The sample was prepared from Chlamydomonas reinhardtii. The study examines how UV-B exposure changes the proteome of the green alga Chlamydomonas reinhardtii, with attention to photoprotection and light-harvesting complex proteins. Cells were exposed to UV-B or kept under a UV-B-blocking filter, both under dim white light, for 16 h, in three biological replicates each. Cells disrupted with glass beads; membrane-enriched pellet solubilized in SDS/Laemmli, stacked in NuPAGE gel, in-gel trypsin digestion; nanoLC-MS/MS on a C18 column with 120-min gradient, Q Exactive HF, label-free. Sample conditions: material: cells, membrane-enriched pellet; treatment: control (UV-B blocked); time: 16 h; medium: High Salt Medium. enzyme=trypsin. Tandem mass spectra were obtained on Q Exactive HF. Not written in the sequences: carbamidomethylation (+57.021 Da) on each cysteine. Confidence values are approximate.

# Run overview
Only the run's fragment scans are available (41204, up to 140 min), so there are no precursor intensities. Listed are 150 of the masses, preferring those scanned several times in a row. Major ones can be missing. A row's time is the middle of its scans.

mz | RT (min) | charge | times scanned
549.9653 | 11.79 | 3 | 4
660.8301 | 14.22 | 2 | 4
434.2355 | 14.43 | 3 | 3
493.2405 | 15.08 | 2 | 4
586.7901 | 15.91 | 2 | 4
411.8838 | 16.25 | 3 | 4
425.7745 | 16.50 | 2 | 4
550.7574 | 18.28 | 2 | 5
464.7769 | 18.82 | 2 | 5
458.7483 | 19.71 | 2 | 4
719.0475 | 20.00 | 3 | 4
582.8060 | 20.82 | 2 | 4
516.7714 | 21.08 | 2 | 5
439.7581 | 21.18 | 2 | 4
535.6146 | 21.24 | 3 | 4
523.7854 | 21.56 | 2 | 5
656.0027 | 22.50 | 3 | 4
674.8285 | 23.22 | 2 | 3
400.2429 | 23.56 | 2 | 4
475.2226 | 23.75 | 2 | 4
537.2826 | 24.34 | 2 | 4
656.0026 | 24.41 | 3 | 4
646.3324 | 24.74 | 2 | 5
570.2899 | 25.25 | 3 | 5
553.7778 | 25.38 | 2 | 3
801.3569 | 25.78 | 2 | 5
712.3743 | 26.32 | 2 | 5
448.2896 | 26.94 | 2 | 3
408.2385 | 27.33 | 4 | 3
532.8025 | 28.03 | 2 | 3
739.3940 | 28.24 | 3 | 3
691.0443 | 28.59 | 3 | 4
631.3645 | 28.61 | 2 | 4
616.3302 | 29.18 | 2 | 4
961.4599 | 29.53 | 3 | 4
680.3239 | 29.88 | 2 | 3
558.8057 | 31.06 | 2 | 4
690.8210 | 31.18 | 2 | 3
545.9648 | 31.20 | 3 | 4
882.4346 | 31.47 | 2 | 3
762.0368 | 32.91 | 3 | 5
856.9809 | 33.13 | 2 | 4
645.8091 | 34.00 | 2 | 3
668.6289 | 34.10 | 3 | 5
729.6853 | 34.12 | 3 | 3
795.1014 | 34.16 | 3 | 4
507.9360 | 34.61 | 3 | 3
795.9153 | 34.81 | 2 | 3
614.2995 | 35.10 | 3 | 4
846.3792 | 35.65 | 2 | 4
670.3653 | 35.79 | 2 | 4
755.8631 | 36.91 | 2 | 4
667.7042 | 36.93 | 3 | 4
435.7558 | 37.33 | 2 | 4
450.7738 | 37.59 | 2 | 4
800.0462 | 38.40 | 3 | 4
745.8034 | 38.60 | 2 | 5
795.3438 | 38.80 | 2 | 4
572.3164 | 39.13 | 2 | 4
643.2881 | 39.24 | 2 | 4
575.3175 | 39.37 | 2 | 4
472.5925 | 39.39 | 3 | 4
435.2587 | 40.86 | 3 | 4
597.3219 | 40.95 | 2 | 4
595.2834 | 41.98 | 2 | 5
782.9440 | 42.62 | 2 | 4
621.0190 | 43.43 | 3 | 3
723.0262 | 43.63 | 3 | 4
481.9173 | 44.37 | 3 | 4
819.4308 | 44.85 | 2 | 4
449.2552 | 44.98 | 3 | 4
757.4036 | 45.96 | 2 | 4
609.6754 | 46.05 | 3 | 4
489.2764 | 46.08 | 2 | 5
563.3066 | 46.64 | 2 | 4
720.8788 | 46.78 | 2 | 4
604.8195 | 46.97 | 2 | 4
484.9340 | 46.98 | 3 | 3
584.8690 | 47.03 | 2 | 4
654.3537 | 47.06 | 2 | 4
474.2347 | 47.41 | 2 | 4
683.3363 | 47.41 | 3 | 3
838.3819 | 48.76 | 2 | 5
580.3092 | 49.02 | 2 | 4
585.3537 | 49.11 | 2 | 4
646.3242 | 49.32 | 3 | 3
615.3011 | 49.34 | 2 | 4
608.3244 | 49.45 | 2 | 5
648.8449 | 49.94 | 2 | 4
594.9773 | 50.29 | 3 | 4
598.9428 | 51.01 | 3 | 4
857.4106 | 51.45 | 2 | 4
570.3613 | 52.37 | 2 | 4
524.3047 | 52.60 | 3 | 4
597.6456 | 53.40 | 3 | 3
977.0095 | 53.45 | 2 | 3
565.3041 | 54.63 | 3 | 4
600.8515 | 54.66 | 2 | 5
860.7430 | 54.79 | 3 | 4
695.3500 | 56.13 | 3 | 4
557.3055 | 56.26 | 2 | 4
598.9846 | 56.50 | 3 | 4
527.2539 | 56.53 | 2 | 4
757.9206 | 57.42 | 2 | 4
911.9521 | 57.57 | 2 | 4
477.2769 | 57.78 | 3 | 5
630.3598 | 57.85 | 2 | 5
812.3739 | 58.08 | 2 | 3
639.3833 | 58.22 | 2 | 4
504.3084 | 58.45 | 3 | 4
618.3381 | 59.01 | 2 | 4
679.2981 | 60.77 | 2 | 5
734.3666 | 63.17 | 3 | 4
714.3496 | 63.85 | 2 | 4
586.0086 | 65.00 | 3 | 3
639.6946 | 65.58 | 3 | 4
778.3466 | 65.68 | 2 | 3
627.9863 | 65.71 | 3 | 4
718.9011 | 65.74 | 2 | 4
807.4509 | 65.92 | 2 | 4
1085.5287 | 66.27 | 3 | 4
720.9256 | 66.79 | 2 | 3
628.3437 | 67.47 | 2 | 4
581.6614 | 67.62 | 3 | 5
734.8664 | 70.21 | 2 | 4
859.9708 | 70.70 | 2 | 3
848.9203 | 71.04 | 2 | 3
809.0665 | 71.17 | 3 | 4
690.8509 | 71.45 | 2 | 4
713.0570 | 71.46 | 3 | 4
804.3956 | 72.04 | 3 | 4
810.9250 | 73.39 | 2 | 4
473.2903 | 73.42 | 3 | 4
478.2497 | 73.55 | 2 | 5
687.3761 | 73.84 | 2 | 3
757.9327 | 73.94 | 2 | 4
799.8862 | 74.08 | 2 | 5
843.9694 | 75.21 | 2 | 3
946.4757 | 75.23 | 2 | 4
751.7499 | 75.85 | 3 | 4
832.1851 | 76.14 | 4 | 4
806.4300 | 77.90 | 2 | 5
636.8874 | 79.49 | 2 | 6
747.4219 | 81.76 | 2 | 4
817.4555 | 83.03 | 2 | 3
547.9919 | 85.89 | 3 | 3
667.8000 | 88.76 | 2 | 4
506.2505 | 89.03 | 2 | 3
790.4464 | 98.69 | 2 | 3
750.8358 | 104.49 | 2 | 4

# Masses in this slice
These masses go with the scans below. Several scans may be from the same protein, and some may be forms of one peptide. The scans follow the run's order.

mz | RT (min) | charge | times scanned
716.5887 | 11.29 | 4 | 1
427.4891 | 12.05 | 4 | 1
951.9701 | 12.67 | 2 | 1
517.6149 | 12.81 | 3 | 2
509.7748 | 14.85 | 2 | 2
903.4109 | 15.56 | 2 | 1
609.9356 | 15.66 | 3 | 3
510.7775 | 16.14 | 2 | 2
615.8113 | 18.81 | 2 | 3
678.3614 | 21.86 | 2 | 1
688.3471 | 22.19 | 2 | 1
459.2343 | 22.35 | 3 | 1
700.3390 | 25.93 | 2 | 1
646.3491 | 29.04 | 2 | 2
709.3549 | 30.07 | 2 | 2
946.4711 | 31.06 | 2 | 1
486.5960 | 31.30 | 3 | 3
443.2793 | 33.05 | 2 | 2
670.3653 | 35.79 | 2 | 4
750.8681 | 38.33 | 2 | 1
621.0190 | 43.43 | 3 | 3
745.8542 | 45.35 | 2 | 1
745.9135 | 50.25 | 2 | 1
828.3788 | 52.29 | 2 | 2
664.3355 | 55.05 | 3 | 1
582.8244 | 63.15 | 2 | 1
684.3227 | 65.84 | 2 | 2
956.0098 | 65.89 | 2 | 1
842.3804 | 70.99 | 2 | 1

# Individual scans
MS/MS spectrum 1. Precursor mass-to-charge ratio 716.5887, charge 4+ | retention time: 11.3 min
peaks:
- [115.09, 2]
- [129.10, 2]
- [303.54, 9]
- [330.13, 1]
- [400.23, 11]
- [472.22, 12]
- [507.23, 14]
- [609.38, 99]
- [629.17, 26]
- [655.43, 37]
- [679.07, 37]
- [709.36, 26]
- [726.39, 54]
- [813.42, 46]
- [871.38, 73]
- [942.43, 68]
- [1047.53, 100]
Ranked matches: {"AAEDRDGGVAASASNSGAAASPHSPSAAPQR": 0.60}
Protein: Uncharacterized protein (CHLRE_06g278183v5, A8J916), if the peptide is right
Matched peaks:
400.23: y3
726.39: y7
813.42: y8
1047.53: y10
871.38: b9
942.43: b10
507.23: b11^2
709.36: y7-17
115.09: a2

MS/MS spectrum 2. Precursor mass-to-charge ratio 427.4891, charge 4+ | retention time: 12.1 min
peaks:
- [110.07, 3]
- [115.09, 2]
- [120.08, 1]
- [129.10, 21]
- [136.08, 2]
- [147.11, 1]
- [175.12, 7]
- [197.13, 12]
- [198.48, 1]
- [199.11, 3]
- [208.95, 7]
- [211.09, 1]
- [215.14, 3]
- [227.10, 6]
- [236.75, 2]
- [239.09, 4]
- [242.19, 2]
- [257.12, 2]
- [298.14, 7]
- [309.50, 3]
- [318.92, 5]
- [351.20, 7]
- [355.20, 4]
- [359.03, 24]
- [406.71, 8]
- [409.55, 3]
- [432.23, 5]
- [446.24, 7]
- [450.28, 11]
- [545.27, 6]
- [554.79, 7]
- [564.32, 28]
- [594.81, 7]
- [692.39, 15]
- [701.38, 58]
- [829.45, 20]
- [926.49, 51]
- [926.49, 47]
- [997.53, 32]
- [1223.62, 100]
Ranked matches: {"EIIKPEAPQHNFKR": 0.99}
Protein: CBS domain-containing protein (CHLRE_12g528000v5, A8J5B8)
Matched peaks:
175.12: y1
450.28: y3
564.32: y4
701.38: y5
351.20: y5^2
829.45: y6
926.49: y7
309.50: y7^3
997.53: y8
1223.62: y10
406.71: y6-17^2
554.79: y9-18^2
692.39: b6-18
215.14: a2
199.11: int. PE-28
227.10: int. PE
242.19: int. IK
298.14: int. PEA
355.20: int. KPE
110.07: imm(H)
120.08: imm(F)

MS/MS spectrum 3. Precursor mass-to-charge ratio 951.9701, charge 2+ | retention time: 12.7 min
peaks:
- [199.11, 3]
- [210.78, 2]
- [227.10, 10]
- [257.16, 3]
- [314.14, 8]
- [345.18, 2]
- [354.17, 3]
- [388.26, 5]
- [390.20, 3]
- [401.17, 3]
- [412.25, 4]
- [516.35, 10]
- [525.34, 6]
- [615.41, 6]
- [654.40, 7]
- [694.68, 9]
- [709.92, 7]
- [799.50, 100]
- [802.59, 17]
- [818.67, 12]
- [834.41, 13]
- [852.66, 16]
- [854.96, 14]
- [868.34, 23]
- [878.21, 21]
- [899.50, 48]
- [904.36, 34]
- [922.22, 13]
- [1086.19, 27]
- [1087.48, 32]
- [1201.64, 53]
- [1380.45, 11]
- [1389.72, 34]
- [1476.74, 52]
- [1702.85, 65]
Ranked matches: {"AEPESSTSAEDPSVKLQK": 0.90}
Protein: Cyanobacterial aminoacyl-tRNA synthetase CAAD domain-containing protein (CHLRE_10g433950v5, A8IAW5)
Matched peaks:
388.26: y3
516.35: y4
615.41: y5
799.50: y7
1201.64: y11
1389.72: y13
1476.74: y14
1702.85: y16
257.16: y2-18
199.11: int. EP-28
227.10: int. EP
314.14: int. PES
412.25: int. PSVK
525.34: int. PSVKL

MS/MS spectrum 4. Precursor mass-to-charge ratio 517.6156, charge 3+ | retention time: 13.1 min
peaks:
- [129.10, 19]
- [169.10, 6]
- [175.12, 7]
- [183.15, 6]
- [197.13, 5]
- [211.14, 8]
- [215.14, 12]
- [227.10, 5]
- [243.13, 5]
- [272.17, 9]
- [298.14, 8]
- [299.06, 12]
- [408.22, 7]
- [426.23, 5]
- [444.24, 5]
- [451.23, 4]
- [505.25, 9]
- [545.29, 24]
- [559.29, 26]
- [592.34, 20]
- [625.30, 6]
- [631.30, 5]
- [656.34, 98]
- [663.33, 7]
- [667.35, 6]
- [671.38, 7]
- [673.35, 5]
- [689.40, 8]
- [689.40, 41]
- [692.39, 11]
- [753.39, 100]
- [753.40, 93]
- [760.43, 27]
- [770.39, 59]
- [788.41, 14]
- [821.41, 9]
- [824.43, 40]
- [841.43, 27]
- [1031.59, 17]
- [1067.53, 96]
Against scan 2, the neutral mass is about 156.10 Da lighter. Moved by the same mass: that scan's y4 to 408.22 (y3 here), y5 to 545.29 (y4 here), y6 to 673.35 (y5 here), y7 to 770.39 (y6 here), y8 to 841.43 (y7 here).
Ranked matches: {"EIIKPEAPQHNFK": 0.99}
Protein: CBS domain-containing protein (CHLRE_12g528000v5, A8J5B8)
Matched peaks:
408.22: y3
545.29: y4
673.35: y5
770.39: y6
841.43: y7
1067.53: y9
243.13: b2
129.10: y1-18
692.39: b6-18
215.14: a2
298.14: int. PEA
426.23: int. KPEA

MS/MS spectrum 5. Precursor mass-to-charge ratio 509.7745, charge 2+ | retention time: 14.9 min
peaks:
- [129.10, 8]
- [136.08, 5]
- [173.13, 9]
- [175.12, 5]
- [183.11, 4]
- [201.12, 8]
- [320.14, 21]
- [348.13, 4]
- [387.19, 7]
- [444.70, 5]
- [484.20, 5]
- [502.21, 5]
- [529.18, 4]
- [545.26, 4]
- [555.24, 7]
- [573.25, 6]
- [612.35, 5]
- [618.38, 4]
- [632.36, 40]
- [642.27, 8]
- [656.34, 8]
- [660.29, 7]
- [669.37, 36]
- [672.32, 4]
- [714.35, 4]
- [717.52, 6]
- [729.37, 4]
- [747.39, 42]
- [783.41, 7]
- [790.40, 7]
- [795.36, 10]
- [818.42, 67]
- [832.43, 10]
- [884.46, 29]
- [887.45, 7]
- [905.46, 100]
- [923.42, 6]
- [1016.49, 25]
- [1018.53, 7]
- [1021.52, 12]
Ranked matches: {"LSADGSELVK": 0.99}
Protein: Uncharacterized protein (CHLRE_16g651550v5, A8J9F6)
Matched peaks:
632.36: y6
747.39: y7
818.42: y8
905.46: y9
201.12: b2
387.19: b4
660.29: b7
129.10: y1-18
729.37: y7-18
887.45: y9-18
183.11: b2-18
642.27: b7-18
173.13: a2

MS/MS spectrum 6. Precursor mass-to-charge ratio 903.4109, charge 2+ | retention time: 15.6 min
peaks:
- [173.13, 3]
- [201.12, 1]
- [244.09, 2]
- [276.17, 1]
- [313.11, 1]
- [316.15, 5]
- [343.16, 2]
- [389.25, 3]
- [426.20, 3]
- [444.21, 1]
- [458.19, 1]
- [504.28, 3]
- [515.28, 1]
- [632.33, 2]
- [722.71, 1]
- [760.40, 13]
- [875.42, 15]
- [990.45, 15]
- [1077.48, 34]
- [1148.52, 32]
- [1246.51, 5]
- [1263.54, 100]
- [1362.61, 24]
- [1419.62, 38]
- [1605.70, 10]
Ranked matches: {"SIDAGVDASDDQQDITR": 0.99}
Protein: Ribulose bisphosphate carboxylase/oxygenase activase, chloroplastic (P23489)
Matched peaks:
276.17: y2
389.25: y3
504.28: y4
632.33: y5
760.40: y6
875.42: y7
990.45: y8
1077.48: y9
1148.52: y10
1263.54: y11
1362.61: y12
1419.62: y13
1605.70: y15
201.12: b2
316.15: b3
444.21: b5
1246.51: y11-17
426.20: b5-18
173.13: a2
244.09: int. DQ
343.16: int. DAGV

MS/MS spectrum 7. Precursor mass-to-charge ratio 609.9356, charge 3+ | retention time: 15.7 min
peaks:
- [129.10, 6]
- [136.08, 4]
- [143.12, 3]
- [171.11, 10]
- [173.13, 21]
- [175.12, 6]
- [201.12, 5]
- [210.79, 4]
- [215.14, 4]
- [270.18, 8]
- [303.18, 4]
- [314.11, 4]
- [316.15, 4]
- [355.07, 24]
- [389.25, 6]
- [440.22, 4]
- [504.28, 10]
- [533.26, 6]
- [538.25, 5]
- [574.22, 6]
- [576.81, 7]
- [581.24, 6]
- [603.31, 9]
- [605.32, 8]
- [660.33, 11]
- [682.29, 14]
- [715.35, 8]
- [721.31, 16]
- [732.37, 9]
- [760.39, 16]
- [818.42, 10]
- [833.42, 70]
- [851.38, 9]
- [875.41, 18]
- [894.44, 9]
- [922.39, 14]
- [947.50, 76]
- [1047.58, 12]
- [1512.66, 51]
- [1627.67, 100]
Relative to scan 6, the neutral mass is about 21.98 Da heavier. Shared peaks include scan 6's b2, b3, y3, y4, y6 and y7. Shifted by that mass: scan 6's y15 to 1627.67.
Ranked matches: {"SIDAGVDASDDQQDITR, carrying a sodium ion in place of a proton (+21.982 Da) at an undetermined site": 0.90}
Protein: Ribulose bisphosphate carboxylase/oxygenase activase, chloroplastic (P23489)
Matched peaks:
175.12: y1
389.25: y3
504.28: y4
760.39: y6
875.41: y7
721.31: y13^2
1512.66: y14
1627.67: y15
201.12: b2
316.15: b3
173.13: a2
215.14: int. IT

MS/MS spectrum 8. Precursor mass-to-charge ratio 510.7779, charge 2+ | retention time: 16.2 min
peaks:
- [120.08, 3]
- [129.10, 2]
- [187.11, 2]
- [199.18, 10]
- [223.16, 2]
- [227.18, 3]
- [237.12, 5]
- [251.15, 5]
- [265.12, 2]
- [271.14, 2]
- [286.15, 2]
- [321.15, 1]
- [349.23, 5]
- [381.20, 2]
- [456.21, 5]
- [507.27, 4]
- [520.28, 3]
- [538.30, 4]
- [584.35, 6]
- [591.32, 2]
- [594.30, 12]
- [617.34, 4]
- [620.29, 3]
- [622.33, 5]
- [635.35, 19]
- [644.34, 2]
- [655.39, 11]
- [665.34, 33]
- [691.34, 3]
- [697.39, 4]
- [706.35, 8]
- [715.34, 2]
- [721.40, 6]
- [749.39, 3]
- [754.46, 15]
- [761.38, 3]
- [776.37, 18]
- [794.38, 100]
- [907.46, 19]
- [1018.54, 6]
Ranked matches: {"IIEASGFQR": 0.99}
Protein: Bacterial surface antigen (D15) domain-containing protein (CHLRE_03g175200v5, A8IE32)
Matched peaks:
507.27: y4
594.30: y5
665.34: y6
794.38: y7
907.46: y8
227.18: b2
286.15: y2-17
776.37: y7-18
199.18: a2
120.08: imm(F)
Probably co-isolated: HLPTAADANPTVYR/3 at m/z 509.26, with b2 251.15, b5 520.28, y4 538.30, b6 591.32, y5 635.35, b7 706.35

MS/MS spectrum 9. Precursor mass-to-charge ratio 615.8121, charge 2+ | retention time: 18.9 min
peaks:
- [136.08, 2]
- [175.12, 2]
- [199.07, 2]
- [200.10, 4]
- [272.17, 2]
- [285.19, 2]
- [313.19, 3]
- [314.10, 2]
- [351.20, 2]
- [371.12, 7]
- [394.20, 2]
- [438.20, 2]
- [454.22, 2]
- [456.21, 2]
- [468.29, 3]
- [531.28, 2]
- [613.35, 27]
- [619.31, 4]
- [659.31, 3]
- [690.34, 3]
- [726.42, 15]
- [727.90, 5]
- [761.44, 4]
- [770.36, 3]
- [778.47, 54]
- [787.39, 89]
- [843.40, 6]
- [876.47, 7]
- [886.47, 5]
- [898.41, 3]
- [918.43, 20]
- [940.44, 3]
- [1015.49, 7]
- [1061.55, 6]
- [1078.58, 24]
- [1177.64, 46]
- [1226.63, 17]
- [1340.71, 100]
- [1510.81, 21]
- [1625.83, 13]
Ranked matches: {"GAALMPASEVER": 0.99}
Protein: Bacterial surface antigen (D15) domain-containing protein (CHLRE_03g175200v5, A8IE32)
Matched peaks:
175.12: y1
619.31: y5
690.34: y6
787.39: y7
394.20: y7^2
918.43: y8
200.10: b3
313.19: b4
770.36: y7-17
285.19: a4

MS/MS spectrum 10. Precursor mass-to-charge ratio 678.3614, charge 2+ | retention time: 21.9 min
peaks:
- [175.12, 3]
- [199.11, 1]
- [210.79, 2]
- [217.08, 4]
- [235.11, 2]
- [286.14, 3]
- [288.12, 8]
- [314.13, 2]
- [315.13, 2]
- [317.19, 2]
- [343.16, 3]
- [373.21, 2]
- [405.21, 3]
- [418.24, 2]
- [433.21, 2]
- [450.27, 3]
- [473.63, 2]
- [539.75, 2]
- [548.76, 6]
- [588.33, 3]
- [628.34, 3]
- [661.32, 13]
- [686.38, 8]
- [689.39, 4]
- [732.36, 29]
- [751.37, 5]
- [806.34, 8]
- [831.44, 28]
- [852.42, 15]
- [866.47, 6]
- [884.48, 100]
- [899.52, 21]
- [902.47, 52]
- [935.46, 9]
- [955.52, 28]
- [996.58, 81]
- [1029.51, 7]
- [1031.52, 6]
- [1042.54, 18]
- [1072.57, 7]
Ranked matches: {"SEALAPTPEATLR": 0.99}
Protein: YchJ-like middle NTF2-like domain-containing protein (CHLRE_16g683081v5, A0A2K3CU22)
Matched peaks:
175.12: y1
686.38: y6
884.48: y8
955.52: y9
217.08: b2
288.12: b3
866.47: y8-18

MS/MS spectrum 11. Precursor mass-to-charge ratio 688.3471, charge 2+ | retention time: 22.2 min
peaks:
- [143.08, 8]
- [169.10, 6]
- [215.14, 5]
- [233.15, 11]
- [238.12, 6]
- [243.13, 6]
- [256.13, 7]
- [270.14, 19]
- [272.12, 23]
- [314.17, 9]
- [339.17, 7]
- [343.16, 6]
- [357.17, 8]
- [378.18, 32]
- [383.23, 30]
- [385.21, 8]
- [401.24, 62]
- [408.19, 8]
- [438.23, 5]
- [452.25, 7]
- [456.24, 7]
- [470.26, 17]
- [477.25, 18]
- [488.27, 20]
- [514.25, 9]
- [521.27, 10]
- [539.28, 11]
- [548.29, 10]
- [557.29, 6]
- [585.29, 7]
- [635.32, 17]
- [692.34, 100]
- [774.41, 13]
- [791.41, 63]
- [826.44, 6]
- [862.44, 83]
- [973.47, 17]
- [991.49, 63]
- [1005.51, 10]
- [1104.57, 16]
Ranked matches: {"AAELEAVGSAVCAK": 0.99}
Protein: CBS domain-containing protein (CHLRE_12g528000v5, A8J5B8)
Matched peaks:
378.18: y3
477.25: y4
548.29: y5
635.32: y6
692.34: y7
791.41: y8
862.44: y9
991.49: y10
1104.57: y11
143.08: b2
272.12: b3
385.21: b4
514.25: b5
585.29: b6
973.47: y10-18
557.29: a6
215.14: int. EL-28
243.13: int. EL
314.17: int. AEL

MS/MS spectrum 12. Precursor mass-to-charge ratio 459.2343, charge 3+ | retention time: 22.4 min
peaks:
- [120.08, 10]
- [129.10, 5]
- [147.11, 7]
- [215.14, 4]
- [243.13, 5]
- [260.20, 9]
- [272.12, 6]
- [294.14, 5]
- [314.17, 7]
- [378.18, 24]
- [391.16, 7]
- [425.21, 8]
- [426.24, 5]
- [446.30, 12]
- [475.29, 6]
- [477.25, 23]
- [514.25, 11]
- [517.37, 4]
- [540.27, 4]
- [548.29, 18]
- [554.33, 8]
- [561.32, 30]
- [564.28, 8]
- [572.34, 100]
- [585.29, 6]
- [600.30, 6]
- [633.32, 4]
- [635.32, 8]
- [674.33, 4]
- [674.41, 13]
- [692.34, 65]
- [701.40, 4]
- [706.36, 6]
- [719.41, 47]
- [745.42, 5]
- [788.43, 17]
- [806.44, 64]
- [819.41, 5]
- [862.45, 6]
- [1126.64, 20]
Same neutral mass as scan 11, at another charge and at about the same time. The peaks in common include scan 11's b5, b6, y3, y4, y5, y6, y7 and y9.
Ranked matches: {"AAELEAVGSAVCAK": 0.99}
Protein: CBS domain-containing protein (CHLRE_12g528000v5, A8J5B8)
Matched peaks:
147.11: y1
378.18: y3
477.25: y4
548.29: y5
635.32: y6
692.34: y7
862.45: y9
272.12: b3
514.25: b5
585.29: b6
129.10: y1-18
674.33: y7-18
314.17: int. AEL

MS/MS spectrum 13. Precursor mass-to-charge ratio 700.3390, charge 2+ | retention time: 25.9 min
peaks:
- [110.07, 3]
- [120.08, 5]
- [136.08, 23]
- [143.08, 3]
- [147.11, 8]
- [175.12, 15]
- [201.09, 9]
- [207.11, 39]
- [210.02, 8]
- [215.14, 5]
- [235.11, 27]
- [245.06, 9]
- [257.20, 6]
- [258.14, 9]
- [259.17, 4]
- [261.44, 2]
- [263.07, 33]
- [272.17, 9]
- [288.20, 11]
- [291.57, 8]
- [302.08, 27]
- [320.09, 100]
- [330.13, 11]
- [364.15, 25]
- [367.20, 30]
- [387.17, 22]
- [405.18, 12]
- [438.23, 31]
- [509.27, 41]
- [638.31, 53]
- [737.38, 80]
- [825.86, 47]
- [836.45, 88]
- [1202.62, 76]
Ranked matches: {"AYEAEVVEAAGYK": 0.99}
Protein: Aminoacyl-transfer RNA synthetases class-II family profile domain-containing protein (CHLRE_02g142352v5, A0A2K3E417)
Matched peaks:
147.11: y1
367.20: y3
438.23: y4
509.27: y5
638.31: y6
737.38: y7
836.45: y8
235.11: b2
364.15: b3
207.11: a2
143.08: int. AA
201.09: int. EA
136.08: imm(Y)

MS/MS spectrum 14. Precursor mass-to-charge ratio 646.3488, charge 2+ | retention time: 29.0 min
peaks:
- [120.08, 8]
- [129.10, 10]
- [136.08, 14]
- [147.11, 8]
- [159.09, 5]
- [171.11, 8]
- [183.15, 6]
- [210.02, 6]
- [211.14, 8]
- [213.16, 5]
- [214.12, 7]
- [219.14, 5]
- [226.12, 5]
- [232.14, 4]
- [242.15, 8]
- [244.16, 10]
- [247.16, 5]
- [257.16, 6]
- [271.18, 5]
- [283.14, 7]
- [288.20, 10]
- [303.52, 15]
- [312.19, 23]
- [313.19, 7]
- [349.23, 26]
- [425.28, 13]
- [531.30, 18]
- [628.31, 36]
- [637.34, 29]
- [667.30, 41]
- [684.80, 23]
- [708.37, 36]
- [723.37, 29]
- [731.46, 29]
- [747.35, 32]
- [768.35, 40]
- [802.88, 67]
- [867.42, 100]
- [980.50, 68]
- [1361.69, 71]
Ranked matches: {"TPIIVTGNDFSK": 0.90}
Protein: Ribulose bisphosphate carboxylase/oxygenase activase, chloroplastic (CHLRE_17g718950v5, A0A2K3CQ57)
Matched peaks:
147.11: y1
667.30: y6
768.35: y7
867.42: y8
980.50: y9
312.19: b3
425.28: b4
129.10: y1-18
171.11: a2
637.34: p-18^2
120.08: imm(F)

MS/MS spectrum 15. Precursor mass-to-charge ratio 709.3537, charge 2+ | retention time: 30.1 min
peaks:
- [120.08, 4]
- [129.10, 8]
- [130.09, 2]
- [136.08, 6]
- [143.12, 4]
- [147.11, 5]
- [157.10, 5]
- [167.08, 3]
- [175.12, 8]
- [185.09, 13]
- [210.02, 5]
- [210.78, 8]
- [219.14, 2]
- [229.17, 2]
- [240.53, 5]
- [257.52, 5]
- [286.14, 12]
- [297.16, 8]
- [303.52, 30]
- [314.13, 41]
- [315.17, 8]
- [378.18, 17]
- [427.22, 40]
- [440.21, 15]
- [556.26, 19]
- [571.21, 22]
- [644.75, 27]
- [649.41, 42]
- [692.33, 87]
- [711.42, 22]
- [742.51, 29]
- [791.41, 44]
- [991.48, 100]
Against scan 12, the neutral mass is about 42.01 Da heavier. The peaks in common include that scan's y1, y3 and y7. Shifted by that mass: that scan's b3 to 314.13, b5 to 556.26.
Ranked matches: {"[Acetyl]-AAELEAVGSAVCAK": 0.90}
Protein: CBS domain-containing protein (CHLRE_12g528000v5, A8J5B8)
Matched peaks:
147.11: y1
378.18: y3
692.33: y7
791.41: y8
991.48: y10
185.09: b2
314.13: b3
427.22: b4
556.26: b5
129.10: y1-18
130.09: y1-17
167.08: b2-18
157.10: a2
286.14: a3
315.17: int. AVGS

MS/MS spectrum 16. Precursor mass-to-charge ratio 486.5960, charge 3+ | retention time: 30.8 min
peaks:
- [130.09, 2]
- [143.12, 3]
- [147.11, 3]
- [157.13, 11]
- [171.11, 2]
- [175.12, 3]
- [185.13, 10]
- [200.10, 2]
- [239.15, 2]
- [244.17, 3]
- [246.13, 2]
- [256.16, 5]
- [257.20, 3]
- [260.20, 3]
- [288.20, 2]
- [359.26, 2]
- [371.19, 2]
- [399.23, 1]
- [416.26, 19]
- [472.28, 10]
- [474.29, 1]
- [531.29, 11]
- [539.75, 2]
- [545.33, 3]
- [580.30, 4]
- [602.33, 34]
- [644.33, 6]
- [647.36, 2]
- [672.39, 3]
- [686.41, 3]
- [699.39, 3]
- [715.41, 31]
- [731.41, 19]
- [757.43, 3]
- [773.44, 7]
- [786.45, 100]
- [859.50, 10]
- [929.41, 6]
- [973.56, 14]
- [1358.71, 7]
Ranked matches: {"VAGAADNKWADVLK": 0.99}
Protein: CBS domain-containing protein (CHLRE_12g528000v5, A8J5B8)
Matched peaks:
147.11: y1
260.20: y2
359.26: y3
474.29: y4
545.33: y5
731.41: y6
859.50: y7
973.56: y8
580.30: y10^2
644.33: y12^2
1358.71: y13
171.11: b2
130.09: y1-17
143.12: a2
200.10: int. AGA

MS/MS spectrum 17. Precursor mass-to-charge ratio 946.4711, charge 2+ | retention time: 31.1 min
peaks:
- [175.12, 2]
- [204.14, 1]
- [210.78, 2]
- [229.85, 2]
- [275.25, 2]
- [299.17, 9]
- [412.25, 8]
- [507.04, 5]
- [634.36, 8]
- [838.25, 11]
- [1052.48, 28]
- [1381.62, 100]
Ranked matches: {"AVQLVTNNPSMQEYAAR": 0.90}
Protein: Clathrin adaptor alpha/beta/gamma-adaptin appendage Ig-like subdomain domain-containing protein (CHLRE_12g488850v5, A0A2K3D282)
Matched peaks:
175.12: y1
1052.48: y9
1381.62: y12
299.17: b3
412.25: b4

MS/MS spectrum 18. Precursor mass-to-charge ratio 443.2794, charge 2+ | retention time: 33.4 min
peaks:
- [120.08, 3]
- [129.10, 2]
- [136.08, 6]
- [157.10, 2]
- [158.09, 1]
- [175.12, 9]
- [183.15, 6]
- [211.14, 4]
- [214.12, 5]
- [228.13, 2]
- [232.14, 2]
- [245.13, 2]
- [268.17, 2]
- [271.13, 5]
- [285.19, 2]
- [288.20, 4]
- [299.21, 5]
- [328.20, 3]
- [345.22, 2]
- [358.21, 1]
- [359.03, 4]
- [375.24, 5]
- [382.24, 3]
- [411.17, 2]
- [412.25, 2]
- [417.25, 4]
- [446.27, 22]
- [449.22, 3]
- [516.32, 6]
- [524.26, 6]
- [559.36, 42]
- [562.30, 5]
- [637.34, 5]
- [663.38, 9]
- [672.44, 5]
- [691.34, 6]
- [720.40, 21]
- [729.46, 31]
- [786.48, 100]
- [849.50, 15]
Ranked matches: {"VGGLLALSR": 0.99}
Protein: PPM-type phosphatase domain-containing protein (CHLRE_08g365632v5, A0A2K3DGU8)
Matched peaks:
175.12: y1
375.24: y3
446.27: y4
559.36: y5
672.44: y6
729.46: y7
786.48: y8
157.10: b2
214.12: b3
158.09: y1-17
245.13: y2-17
358.21: y3-17
129.10: a2
228.13: int. GGL

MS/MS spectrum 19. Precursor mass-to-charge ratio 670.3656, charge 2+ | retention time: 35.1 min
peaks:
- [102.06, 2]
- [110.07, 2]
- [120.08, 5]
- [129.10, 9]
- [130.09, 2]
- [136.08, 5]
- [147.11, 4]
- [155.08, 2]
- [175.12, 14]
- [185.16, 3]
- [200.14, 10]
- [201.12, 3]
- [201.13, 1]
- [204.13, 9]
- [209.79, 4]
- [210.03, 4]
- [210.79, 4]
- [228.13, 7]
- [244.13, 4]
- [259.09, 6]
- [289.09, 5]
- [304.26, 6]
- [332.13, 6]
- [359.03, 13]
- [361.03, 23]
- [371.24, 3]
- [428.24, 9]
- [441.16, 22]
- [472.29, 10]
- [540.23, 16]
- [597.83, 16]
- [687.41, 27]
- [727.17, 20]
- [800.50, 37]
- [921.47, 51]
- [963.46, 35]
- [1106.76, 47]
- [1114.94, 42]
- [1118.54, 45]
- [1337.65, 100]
Ranked matches: {"[Gln->pyro-Glu]-QAEEVLKQVQGK": 0.90}
Protein: Cyanobacterial aminoacyl-tRNA synthetase CAAD domain-containing protein (CHLRE_10g433950v5, A8IAW5)
Matched peaks:
147.11: y1
204.13: y2
687.41: y6
800.50: y7
441.16: b4
540.23: b5
129.10: y1-18
130.09: y1-17
155.08: a2
102.06: imm(E)

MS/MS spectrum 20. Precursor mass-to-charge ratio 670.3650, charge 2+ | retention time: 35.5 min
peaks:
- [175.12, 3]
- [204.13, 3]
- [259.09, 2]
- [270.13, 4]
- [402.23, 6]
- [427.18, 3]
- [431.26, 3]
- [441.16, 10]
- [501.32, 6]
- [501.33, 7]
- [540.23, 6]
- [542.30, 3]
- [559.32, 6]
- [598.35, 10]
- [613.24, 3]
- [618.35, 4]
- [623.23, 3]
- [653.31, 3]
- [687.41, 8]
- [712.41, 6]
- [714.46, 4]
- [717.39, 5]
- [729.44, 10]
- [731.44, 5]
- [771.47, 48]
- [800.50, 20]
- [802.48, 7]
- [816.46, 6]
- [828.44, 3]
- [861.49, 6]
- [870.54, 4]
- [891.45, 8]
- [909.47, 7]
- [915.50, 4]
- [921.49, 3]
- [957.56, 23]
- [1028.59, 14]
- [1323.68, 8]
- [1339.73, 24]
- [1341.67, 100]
Same precursor as scan 19 and at about the same time. The peaks in common include scan 19's b4, b5, y2, y6 and y7.
Ranked matches: {"[Gln->pyro-Glu]-QAEEVLKQVQGK": 0.99}
Protein: Cyanobacterial aminoacyl-tRNA synthetase CAAD domain-containing protein (CHLRE_10g433950v5, A8IAW5)
Matched peaks:
204.13: y2
431.26: y4
559.32: y5
687.41: y6
800.50: y7
441.16: b4
540.23: b5
653.31: b6
909.47: b8
891.45: b8-18

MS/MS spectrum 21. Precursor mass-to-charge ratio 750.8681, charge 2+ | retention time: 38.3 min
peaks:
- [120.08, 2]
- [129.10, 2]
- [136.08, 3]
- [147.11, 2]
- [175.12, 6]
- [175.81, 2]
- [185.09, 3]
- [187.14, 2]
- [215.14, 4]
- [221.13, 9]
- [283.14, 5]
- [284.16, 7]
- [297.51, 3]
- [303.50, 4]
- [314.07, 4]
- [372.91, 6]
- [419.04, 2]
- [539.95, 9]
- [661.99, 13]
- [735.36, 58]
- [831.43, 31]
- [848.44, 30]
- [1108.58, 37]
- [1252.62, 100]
Ranked matches: {"TFSGPYIGSTLSDR": 0.90}
Protein: SET domain-containing protein (CHLRE_08g368700v5, A0A2K3DH51)
Matched peaks:
175.12: y1
735.36: y7
848.44: y8
1108.58: y10
1252.62: y12
831.43: y8-17
221.13: a2
187.14: int. TL-28
215.14: int. TL
120.08: imm(F)
136.08: imm(Y)

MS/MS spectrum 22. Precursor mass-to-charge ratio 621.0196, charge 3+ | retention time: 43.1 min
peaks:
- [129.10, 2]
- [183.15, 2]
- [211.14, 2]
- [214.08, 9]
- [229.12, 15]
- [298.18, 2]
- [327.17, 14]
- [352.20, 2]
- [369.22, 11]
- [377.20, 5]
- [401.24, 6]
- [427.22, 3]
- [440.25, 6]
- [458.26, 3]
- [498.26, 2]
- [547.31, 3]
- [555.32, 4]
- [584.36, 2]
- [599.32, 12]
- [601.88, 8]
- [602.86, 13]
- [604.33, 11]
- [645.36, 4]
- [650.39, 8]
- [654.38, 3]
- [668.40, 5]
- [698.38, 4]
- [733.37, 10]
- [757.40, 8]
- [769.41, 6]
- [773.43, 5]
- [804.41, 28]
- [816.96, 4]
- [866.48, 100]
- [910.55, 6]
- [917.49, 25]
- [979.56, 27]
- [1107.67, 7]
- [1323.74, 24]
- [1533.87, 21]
Ranked matches: {"VEVPLSEKLPAVTEPPR": 0.99}
Protein: Uncharacterized protein (CHLRE_12g509750v5, A8IKI9)
Matched peaks:
369.22: y3
498.26: y4
599.32: y5
698.38: y6
769.41: y7
866.48: y8
979.56: y9
1107.67: y10
1323.74: y12
1533.87: y14
816.96: y15^2
229.12: b2
352.20: y3-17
183.15: int. PL-28
211.14: int. PL
298.18: int. PLS
427.22: int. PLSE
458.26: int. LSEK
555.32: int. PLSEK
668.40: int. PLSEKL

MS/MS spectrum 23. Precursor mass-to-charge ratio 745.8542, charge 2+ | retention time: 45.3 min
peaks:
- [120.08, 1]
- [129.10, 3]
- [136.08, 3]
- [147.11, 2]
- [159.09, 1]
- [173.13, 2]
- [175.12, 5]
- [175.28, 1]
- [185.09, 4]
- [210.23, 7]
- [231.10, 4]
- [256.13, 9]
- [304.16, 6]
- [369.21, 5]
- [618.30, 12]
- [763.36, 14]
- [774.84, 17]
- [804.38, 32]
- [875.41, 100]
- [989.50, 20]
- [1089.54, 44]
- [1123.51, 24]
Ranked matches: {"EGSQTIAWWQER": 0.99}
Protein: Serine/threonine-protein kinase stt7, chloroplastic (STT7, Q84V18)
Matched peaks:
175.12: y1
304.16: y2
618.30: y4
804.38: y5
875.41: y6
1089.54: y8
159.09: imm(W)

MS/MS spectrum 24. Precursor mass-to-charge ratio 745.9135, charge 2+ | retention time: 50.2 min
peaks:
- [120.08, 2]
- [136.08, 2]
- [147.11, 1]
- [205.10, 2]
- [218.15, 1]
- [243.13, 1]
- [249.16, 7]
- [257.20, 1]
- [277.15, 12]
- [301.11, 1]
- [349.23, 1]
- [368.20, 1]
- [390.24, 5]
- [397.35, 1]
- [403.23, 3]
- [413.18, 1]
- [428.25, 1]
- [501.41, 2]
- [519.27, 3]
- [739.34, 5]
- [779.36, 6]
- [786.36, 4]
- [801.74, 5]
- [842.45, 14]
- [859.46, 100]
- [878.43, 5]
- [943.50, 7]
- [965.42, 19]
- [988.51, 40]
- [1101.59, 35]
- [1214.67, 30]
Ranked matches: {"IYLLEPTNATLSR": 0.90}
Protein: Clathrin adaptor alpha/beta/gamma-adaptin appendage Ig-like subdomain domain-containing protein (CHLRE_12g488850v5, A0A2K3D282)
Matched peaks:
859.46: y8
988.51: y9
1101.59: y10
1214.67: y11
277.15: b2
390.24: b3
249.16: a2
243.13: int. LE
136.08: imm(Y)

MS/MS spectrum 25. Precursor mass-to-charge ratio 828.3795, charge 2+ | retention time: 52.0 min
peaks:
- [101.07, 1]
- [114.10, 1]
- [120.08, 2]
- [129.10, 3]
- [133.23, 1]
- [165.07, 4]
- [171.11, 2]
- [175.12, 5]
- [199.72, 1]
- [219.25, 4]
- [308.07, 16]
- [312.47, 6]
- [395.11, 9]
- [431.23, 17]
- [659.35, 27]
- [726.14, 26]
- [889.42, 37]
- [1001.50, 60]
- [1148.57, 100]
Ranked matches: {"M[Oxidation]CSLFINDLDAGAGR": 0.99}
Protein: Ribulose bisphosphate carboxylase/oxygenase activase, chloroplastic (P23489)
Matched peaks:
175.12: y1
431.23: y5
659.35: y7
1001.50: y10
1148.57: y11
308.07: b2
395.11: b3
120.08: imm(F)

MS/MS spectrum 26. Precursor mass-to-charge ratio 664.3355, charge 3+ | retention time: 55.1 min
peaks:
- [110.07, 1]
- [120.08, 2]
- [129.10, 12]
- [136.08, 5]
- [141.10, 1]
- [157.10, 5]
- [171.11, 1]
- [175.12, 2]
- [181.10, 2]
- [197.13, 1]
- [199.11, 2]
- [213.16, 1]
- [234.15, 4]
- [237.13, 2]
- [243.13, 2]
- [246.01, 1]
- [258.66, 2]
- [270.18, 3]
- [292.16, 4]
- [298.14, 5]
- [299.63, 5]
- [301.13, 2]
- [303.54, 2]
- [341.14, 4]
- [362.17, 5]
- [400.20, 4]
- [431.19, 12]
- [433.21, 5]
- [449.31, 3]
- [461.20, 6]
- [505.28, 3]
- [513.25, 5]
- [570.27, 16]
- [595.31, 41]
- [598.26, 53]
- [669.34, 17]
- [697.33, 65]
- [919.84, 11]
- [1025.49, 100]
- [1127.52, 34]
Ranked matches: {"GVLPAEYHVPAFDPTYKS": 0.90}
Protein: Pyruvate dehydrogenase E1 component subunit alpha (CHLRE_07g337650v5, A0A2K3DKC3)
Matched peaks:
234.15: y2
199.11: y3^2
595.31: y5
1025.49: y9
513.25: y9^2
157.10: b2
270.18: b3
129.10: a2
298.14: int. PAE
362.17: int. PTY
400.20: int. YHV
431.19: int. PAFD
461.20: int. PAEY
598.26: int. PAEYH
697.33: int. PAEYHV
110.07: imm(H)
120.08: imm(F)
136.08: imm(Y)

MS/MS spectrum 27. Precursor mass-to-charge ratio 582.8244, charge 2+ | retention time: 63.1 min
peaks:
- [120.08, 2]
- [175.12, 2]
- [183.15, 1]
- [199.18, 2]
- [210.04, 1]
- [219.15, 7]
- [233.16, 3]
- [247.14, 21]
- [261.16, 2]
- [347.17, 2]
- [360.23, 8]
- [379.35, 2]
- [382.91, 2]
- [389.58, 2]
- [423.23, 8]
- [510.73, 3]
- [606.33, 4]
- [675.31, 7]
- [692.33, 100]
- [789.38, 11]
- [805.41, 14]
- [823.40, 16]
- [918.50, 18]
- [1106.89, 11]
Ranked matches: {"VFLIPGDTFR": 0.99}
Protein: SRP54-type proteins GTP-binding domain-containing protein (CHLRE_05g241450v5, A0A2K3DT85)
Matched peaks:
175.12: y1
423.23: y3
692.33: y6
805.41: y7
918.50: y8
247.14: b2
360.23: b3
675.31: y6-17
219.15: a2
233.16: int. FL-28
261.16: int. FL
120.08: imm(F)

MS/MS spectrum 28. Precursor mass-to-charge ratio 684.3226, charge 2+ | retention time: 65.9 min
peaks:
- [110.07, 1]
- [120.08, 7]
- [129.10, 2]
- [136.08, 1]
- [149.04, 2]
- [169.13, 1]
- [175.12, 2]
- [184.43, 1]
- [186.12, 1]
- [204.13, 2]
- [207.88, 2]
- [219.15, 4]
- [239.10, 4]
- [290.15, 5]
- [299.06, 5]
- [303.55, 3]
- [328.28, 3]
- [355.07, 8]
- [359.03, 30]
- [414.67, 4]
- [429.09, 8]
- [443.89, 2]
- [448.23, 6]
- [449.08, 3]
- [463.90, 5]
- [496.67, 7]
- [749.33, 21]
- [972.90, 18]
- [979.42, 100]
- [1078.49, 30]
Ranked matches: {"AAFVTEWDSWR": 0.99}
Protein: FAD-binding FR-type domain-containing protein (CHLRE_09g401515v5, A0A2K3DF08)
Matched peaks:
175.12: y1
448.23: y3
749.33: y5
979.42: y7
1078.49: y8
290.15: b3
120.08: imm(F)

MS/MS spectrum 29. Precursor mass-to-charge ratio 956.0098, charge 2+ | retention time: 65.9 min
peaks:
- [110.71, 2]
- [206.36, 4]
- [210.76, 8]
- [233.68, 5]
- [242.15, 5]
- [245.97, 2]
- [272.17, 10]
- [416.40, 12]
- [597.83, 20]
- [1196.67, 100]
Ranked matches: {"GLAASSDIANDALIVEVPR": 0.60}
Protein: SET domain-containing protein (CHLRE_08g368700v5, A0A2K3DH51), if the peptide is right
Matched peaks:
272.17: y2
1196.67: y11
242.15: b3

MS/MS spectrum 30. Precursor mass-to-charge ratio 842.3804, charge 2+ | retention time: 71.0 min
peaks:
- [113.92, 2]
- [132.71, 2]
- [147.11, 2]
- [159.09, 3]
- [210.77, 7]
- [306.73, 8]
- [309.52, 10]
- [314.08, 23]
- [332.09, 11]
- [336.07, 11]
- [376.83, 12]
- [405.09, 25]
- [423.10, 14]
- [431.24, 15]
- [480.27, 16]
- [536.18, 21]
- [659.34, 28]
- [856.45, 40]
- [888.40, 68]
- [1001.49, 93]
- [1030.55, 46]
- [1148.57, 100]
Against scan 25, this peptide measures about 28.00 Da heavier. The peaks in common include that scan's y5, y7, y10 and y11. Moved by the same mass: scan 25's b2 to 336.07.
Ranked matches: {"[Formyl]-M[Oxidation]CSLFINDLDAGAGR": 0.90}
Protein: Ribulose bisphosphate carboxylase/oxygenase activase, chloroplastic (P23489)
Matched peaks:
431.24: y5
659.34: y7
888.40: y9
1001.49: y10
1148.57: y11
336.07: b2
423.10: b3
536.18: b4
405.09: b3-18

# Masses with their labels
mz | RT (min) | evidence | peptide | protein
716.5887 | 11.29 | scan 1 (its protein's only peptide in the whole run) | AAEDRDGGVAASASNSGAAASPHSPSAAPQR (uncertain) | Uncharacterized protein (A8J916), if the peptide is right (rests on one peptide)
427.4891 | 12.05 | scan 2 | EIIKPEAPQHNFKR | CBS domain-containing protein (A8J5B8)
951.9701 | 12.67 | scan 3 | AEPESSTSAEDPSVKLQK | Cyanobacterial aminoacyl-tRNA synthetase CAAD domain-containing protein (A8IAW5)
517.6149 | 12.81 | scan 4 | EIIKPEAPQHNFK | CBS domain-containing protein (A8J5B8)
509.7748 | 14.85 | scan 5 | LSADGSELVK | Uncharacterized protein (A8J9F6)
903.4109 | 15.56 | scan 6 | SIDAGVDASDDQQDITR | Ribulose bisphosphate carboxylase/oxygenase activase, chloroplastic (P23489)
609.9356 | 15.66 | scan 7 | SIDAGVDASDDQQDITR with a sodium ion in place of a proton (+21.982 Da) (unlocalised) | Ribulose bisphosphate carboxylase/oxygenase activase, chloroplastic (P23489)
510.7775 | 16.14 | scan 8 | IIEASGFQR | Bacterial surface antigen (D15) domain-containing protein (A8IE32)
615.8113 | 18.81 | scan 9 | GAALMPASEVER | Bacterial surface antigen (D15) domain-containing protein (A8IE32)
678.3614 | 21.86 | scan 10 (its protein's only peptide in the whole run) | SEALAPTPEATLR | YchJ-like middle NTF2-like domain-containing protein (A0A2K3CU22) (rests on one peptide)
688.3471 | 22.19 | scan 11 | AAELEAVGSAVCAK | CBS domain-containing protein (A8J5B8)
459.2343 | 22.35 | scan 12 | AAELEAVGSAVCAK | CBS domain-containing protein (A8J5B8)
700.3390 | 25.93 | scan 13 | AYEAEVVEAAGYK | Aminoacyl-transfer RNA synthetases class-II family profile domain-containing protein (A0A2K3E417)
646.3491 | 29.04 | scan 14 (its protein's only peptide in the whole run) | TPIIVTGNDFSK | Ribulose bisphosphate carboxylase/oxygenase activase, chloroplastic (A0A2K3CQ57) (rests on one peptide)
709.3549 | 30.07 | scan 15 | [Acetyl]-AAELEAVGSAVCAK | CBS domain-containing protein (A8J5B8)
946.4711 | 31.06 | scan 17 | AVQLVTNNPSMQEYAAR | Clathrin adaptor alpha/beta/gamma-adaptin appendage Ig-like subdomain domain-containing protein (A0A2K3D282)
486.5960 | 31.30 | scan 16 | VAGAADNKWADVLK | CBS domain-containing protein (A8J5B8)
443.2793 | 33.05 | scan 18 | VGGLLALSR | PPM-type phosphatase domain-containing protein (A0A2K3DGU8)
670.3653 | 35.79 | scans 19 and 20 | [Gln->pyro-Glu]-QAEEVLKQVQGK | Cyanobacterial aminoacyl-tRNA synthetase CAAD domain-containing protein (A8IAW5)
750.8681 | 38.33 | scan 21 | TFSGPYIGSTLSDR | SET domain-containing protein (A0A2K3DH51)
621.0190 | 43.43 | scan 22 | VEVPLSEKLPAVTEPPR | Uncharacterized protein (A8IKI9)
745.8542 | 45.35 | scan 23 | EGSQTIAWWQER | STT7
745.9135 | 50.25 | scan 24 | IYLLEPTNATLSR | Clathrin adaptor alpha/beta/gamma-adaptin appendage Ig-like subdomain domain-containing protein (A0A2K3D282)
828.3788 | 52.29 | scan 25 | M[Oxidation]CSLFINDLDAGAGR | Ribulose bisphosphate carboxylase/oxygenase activase, chloroplastic (P23489)
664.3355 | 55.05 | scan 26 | GVLPAEYHVPAFDPTYKS | Pyruvate dehydrogenase E1 component subunit alpha (A0A2K3DKC3)
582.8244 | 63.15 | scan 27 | VFLIPGDTFR | SRP54-type proteins GTP-binding domain-containing protein (A0A2K3DT85)
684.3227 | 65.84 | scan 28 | AAFVTEWDSWR | FAD-binding FR-type domain-containing protein (A0A2K3DF08)
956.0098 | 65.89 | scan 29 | GLAASSDIANDALIVEVPR (uncertain) | SET domain-containing protein (A0A2K3DH51), if the peptide is right
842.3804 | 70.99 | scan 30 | [Formyl]-M[Oxidation]CSLFINDLDAGAGR | Ribulose bisphosphate carboxylase/oxygenase activase, chloroplastic (P23489)

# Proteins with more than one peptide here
- Scans 2, 4, 11, 12, 15 and 16: 4 peptides of CBS domain-containing protein (CHLRE_12g528000v5, A8J5B8). These scans cover residues 98-111, 305-318 and 367-380 of its 409 residues.
- Scans 3, 19 and 20: 2 peptides of Cyanobacterial aminoacyl-tRNA synthetase CAAD domain-containing protein (CHLRE_10g433950v5, A8IAW5). These scans cover residues 39-68 of its 151 residues.
- Scans 6, 7, 25 and 30: 2 peptides of Ribulose bisphosphate carboxylase/oxygenase activase, chloroplastic (P23489). These scans cover residues 45-61 and 195-209 of its 408 residues.
- Scans 8 and 9: 2 peptides of Bacterial surface antigen (D15) domain-containing protein (CHLRE_03g175200v5, A8IE32). These scans cover residues 253-264 and 357-365 of its 798 residues.
- Scans 17 and 24: 2 peptides of Clathrin adaptor alpha/beta/gamma-adaptin appendage Ig-like subdomain domain-containing protein (CHLRE_12g488850v5, A0A2K3D282). These scans cover residues 483-499 and 564-576 of its 1162 residues.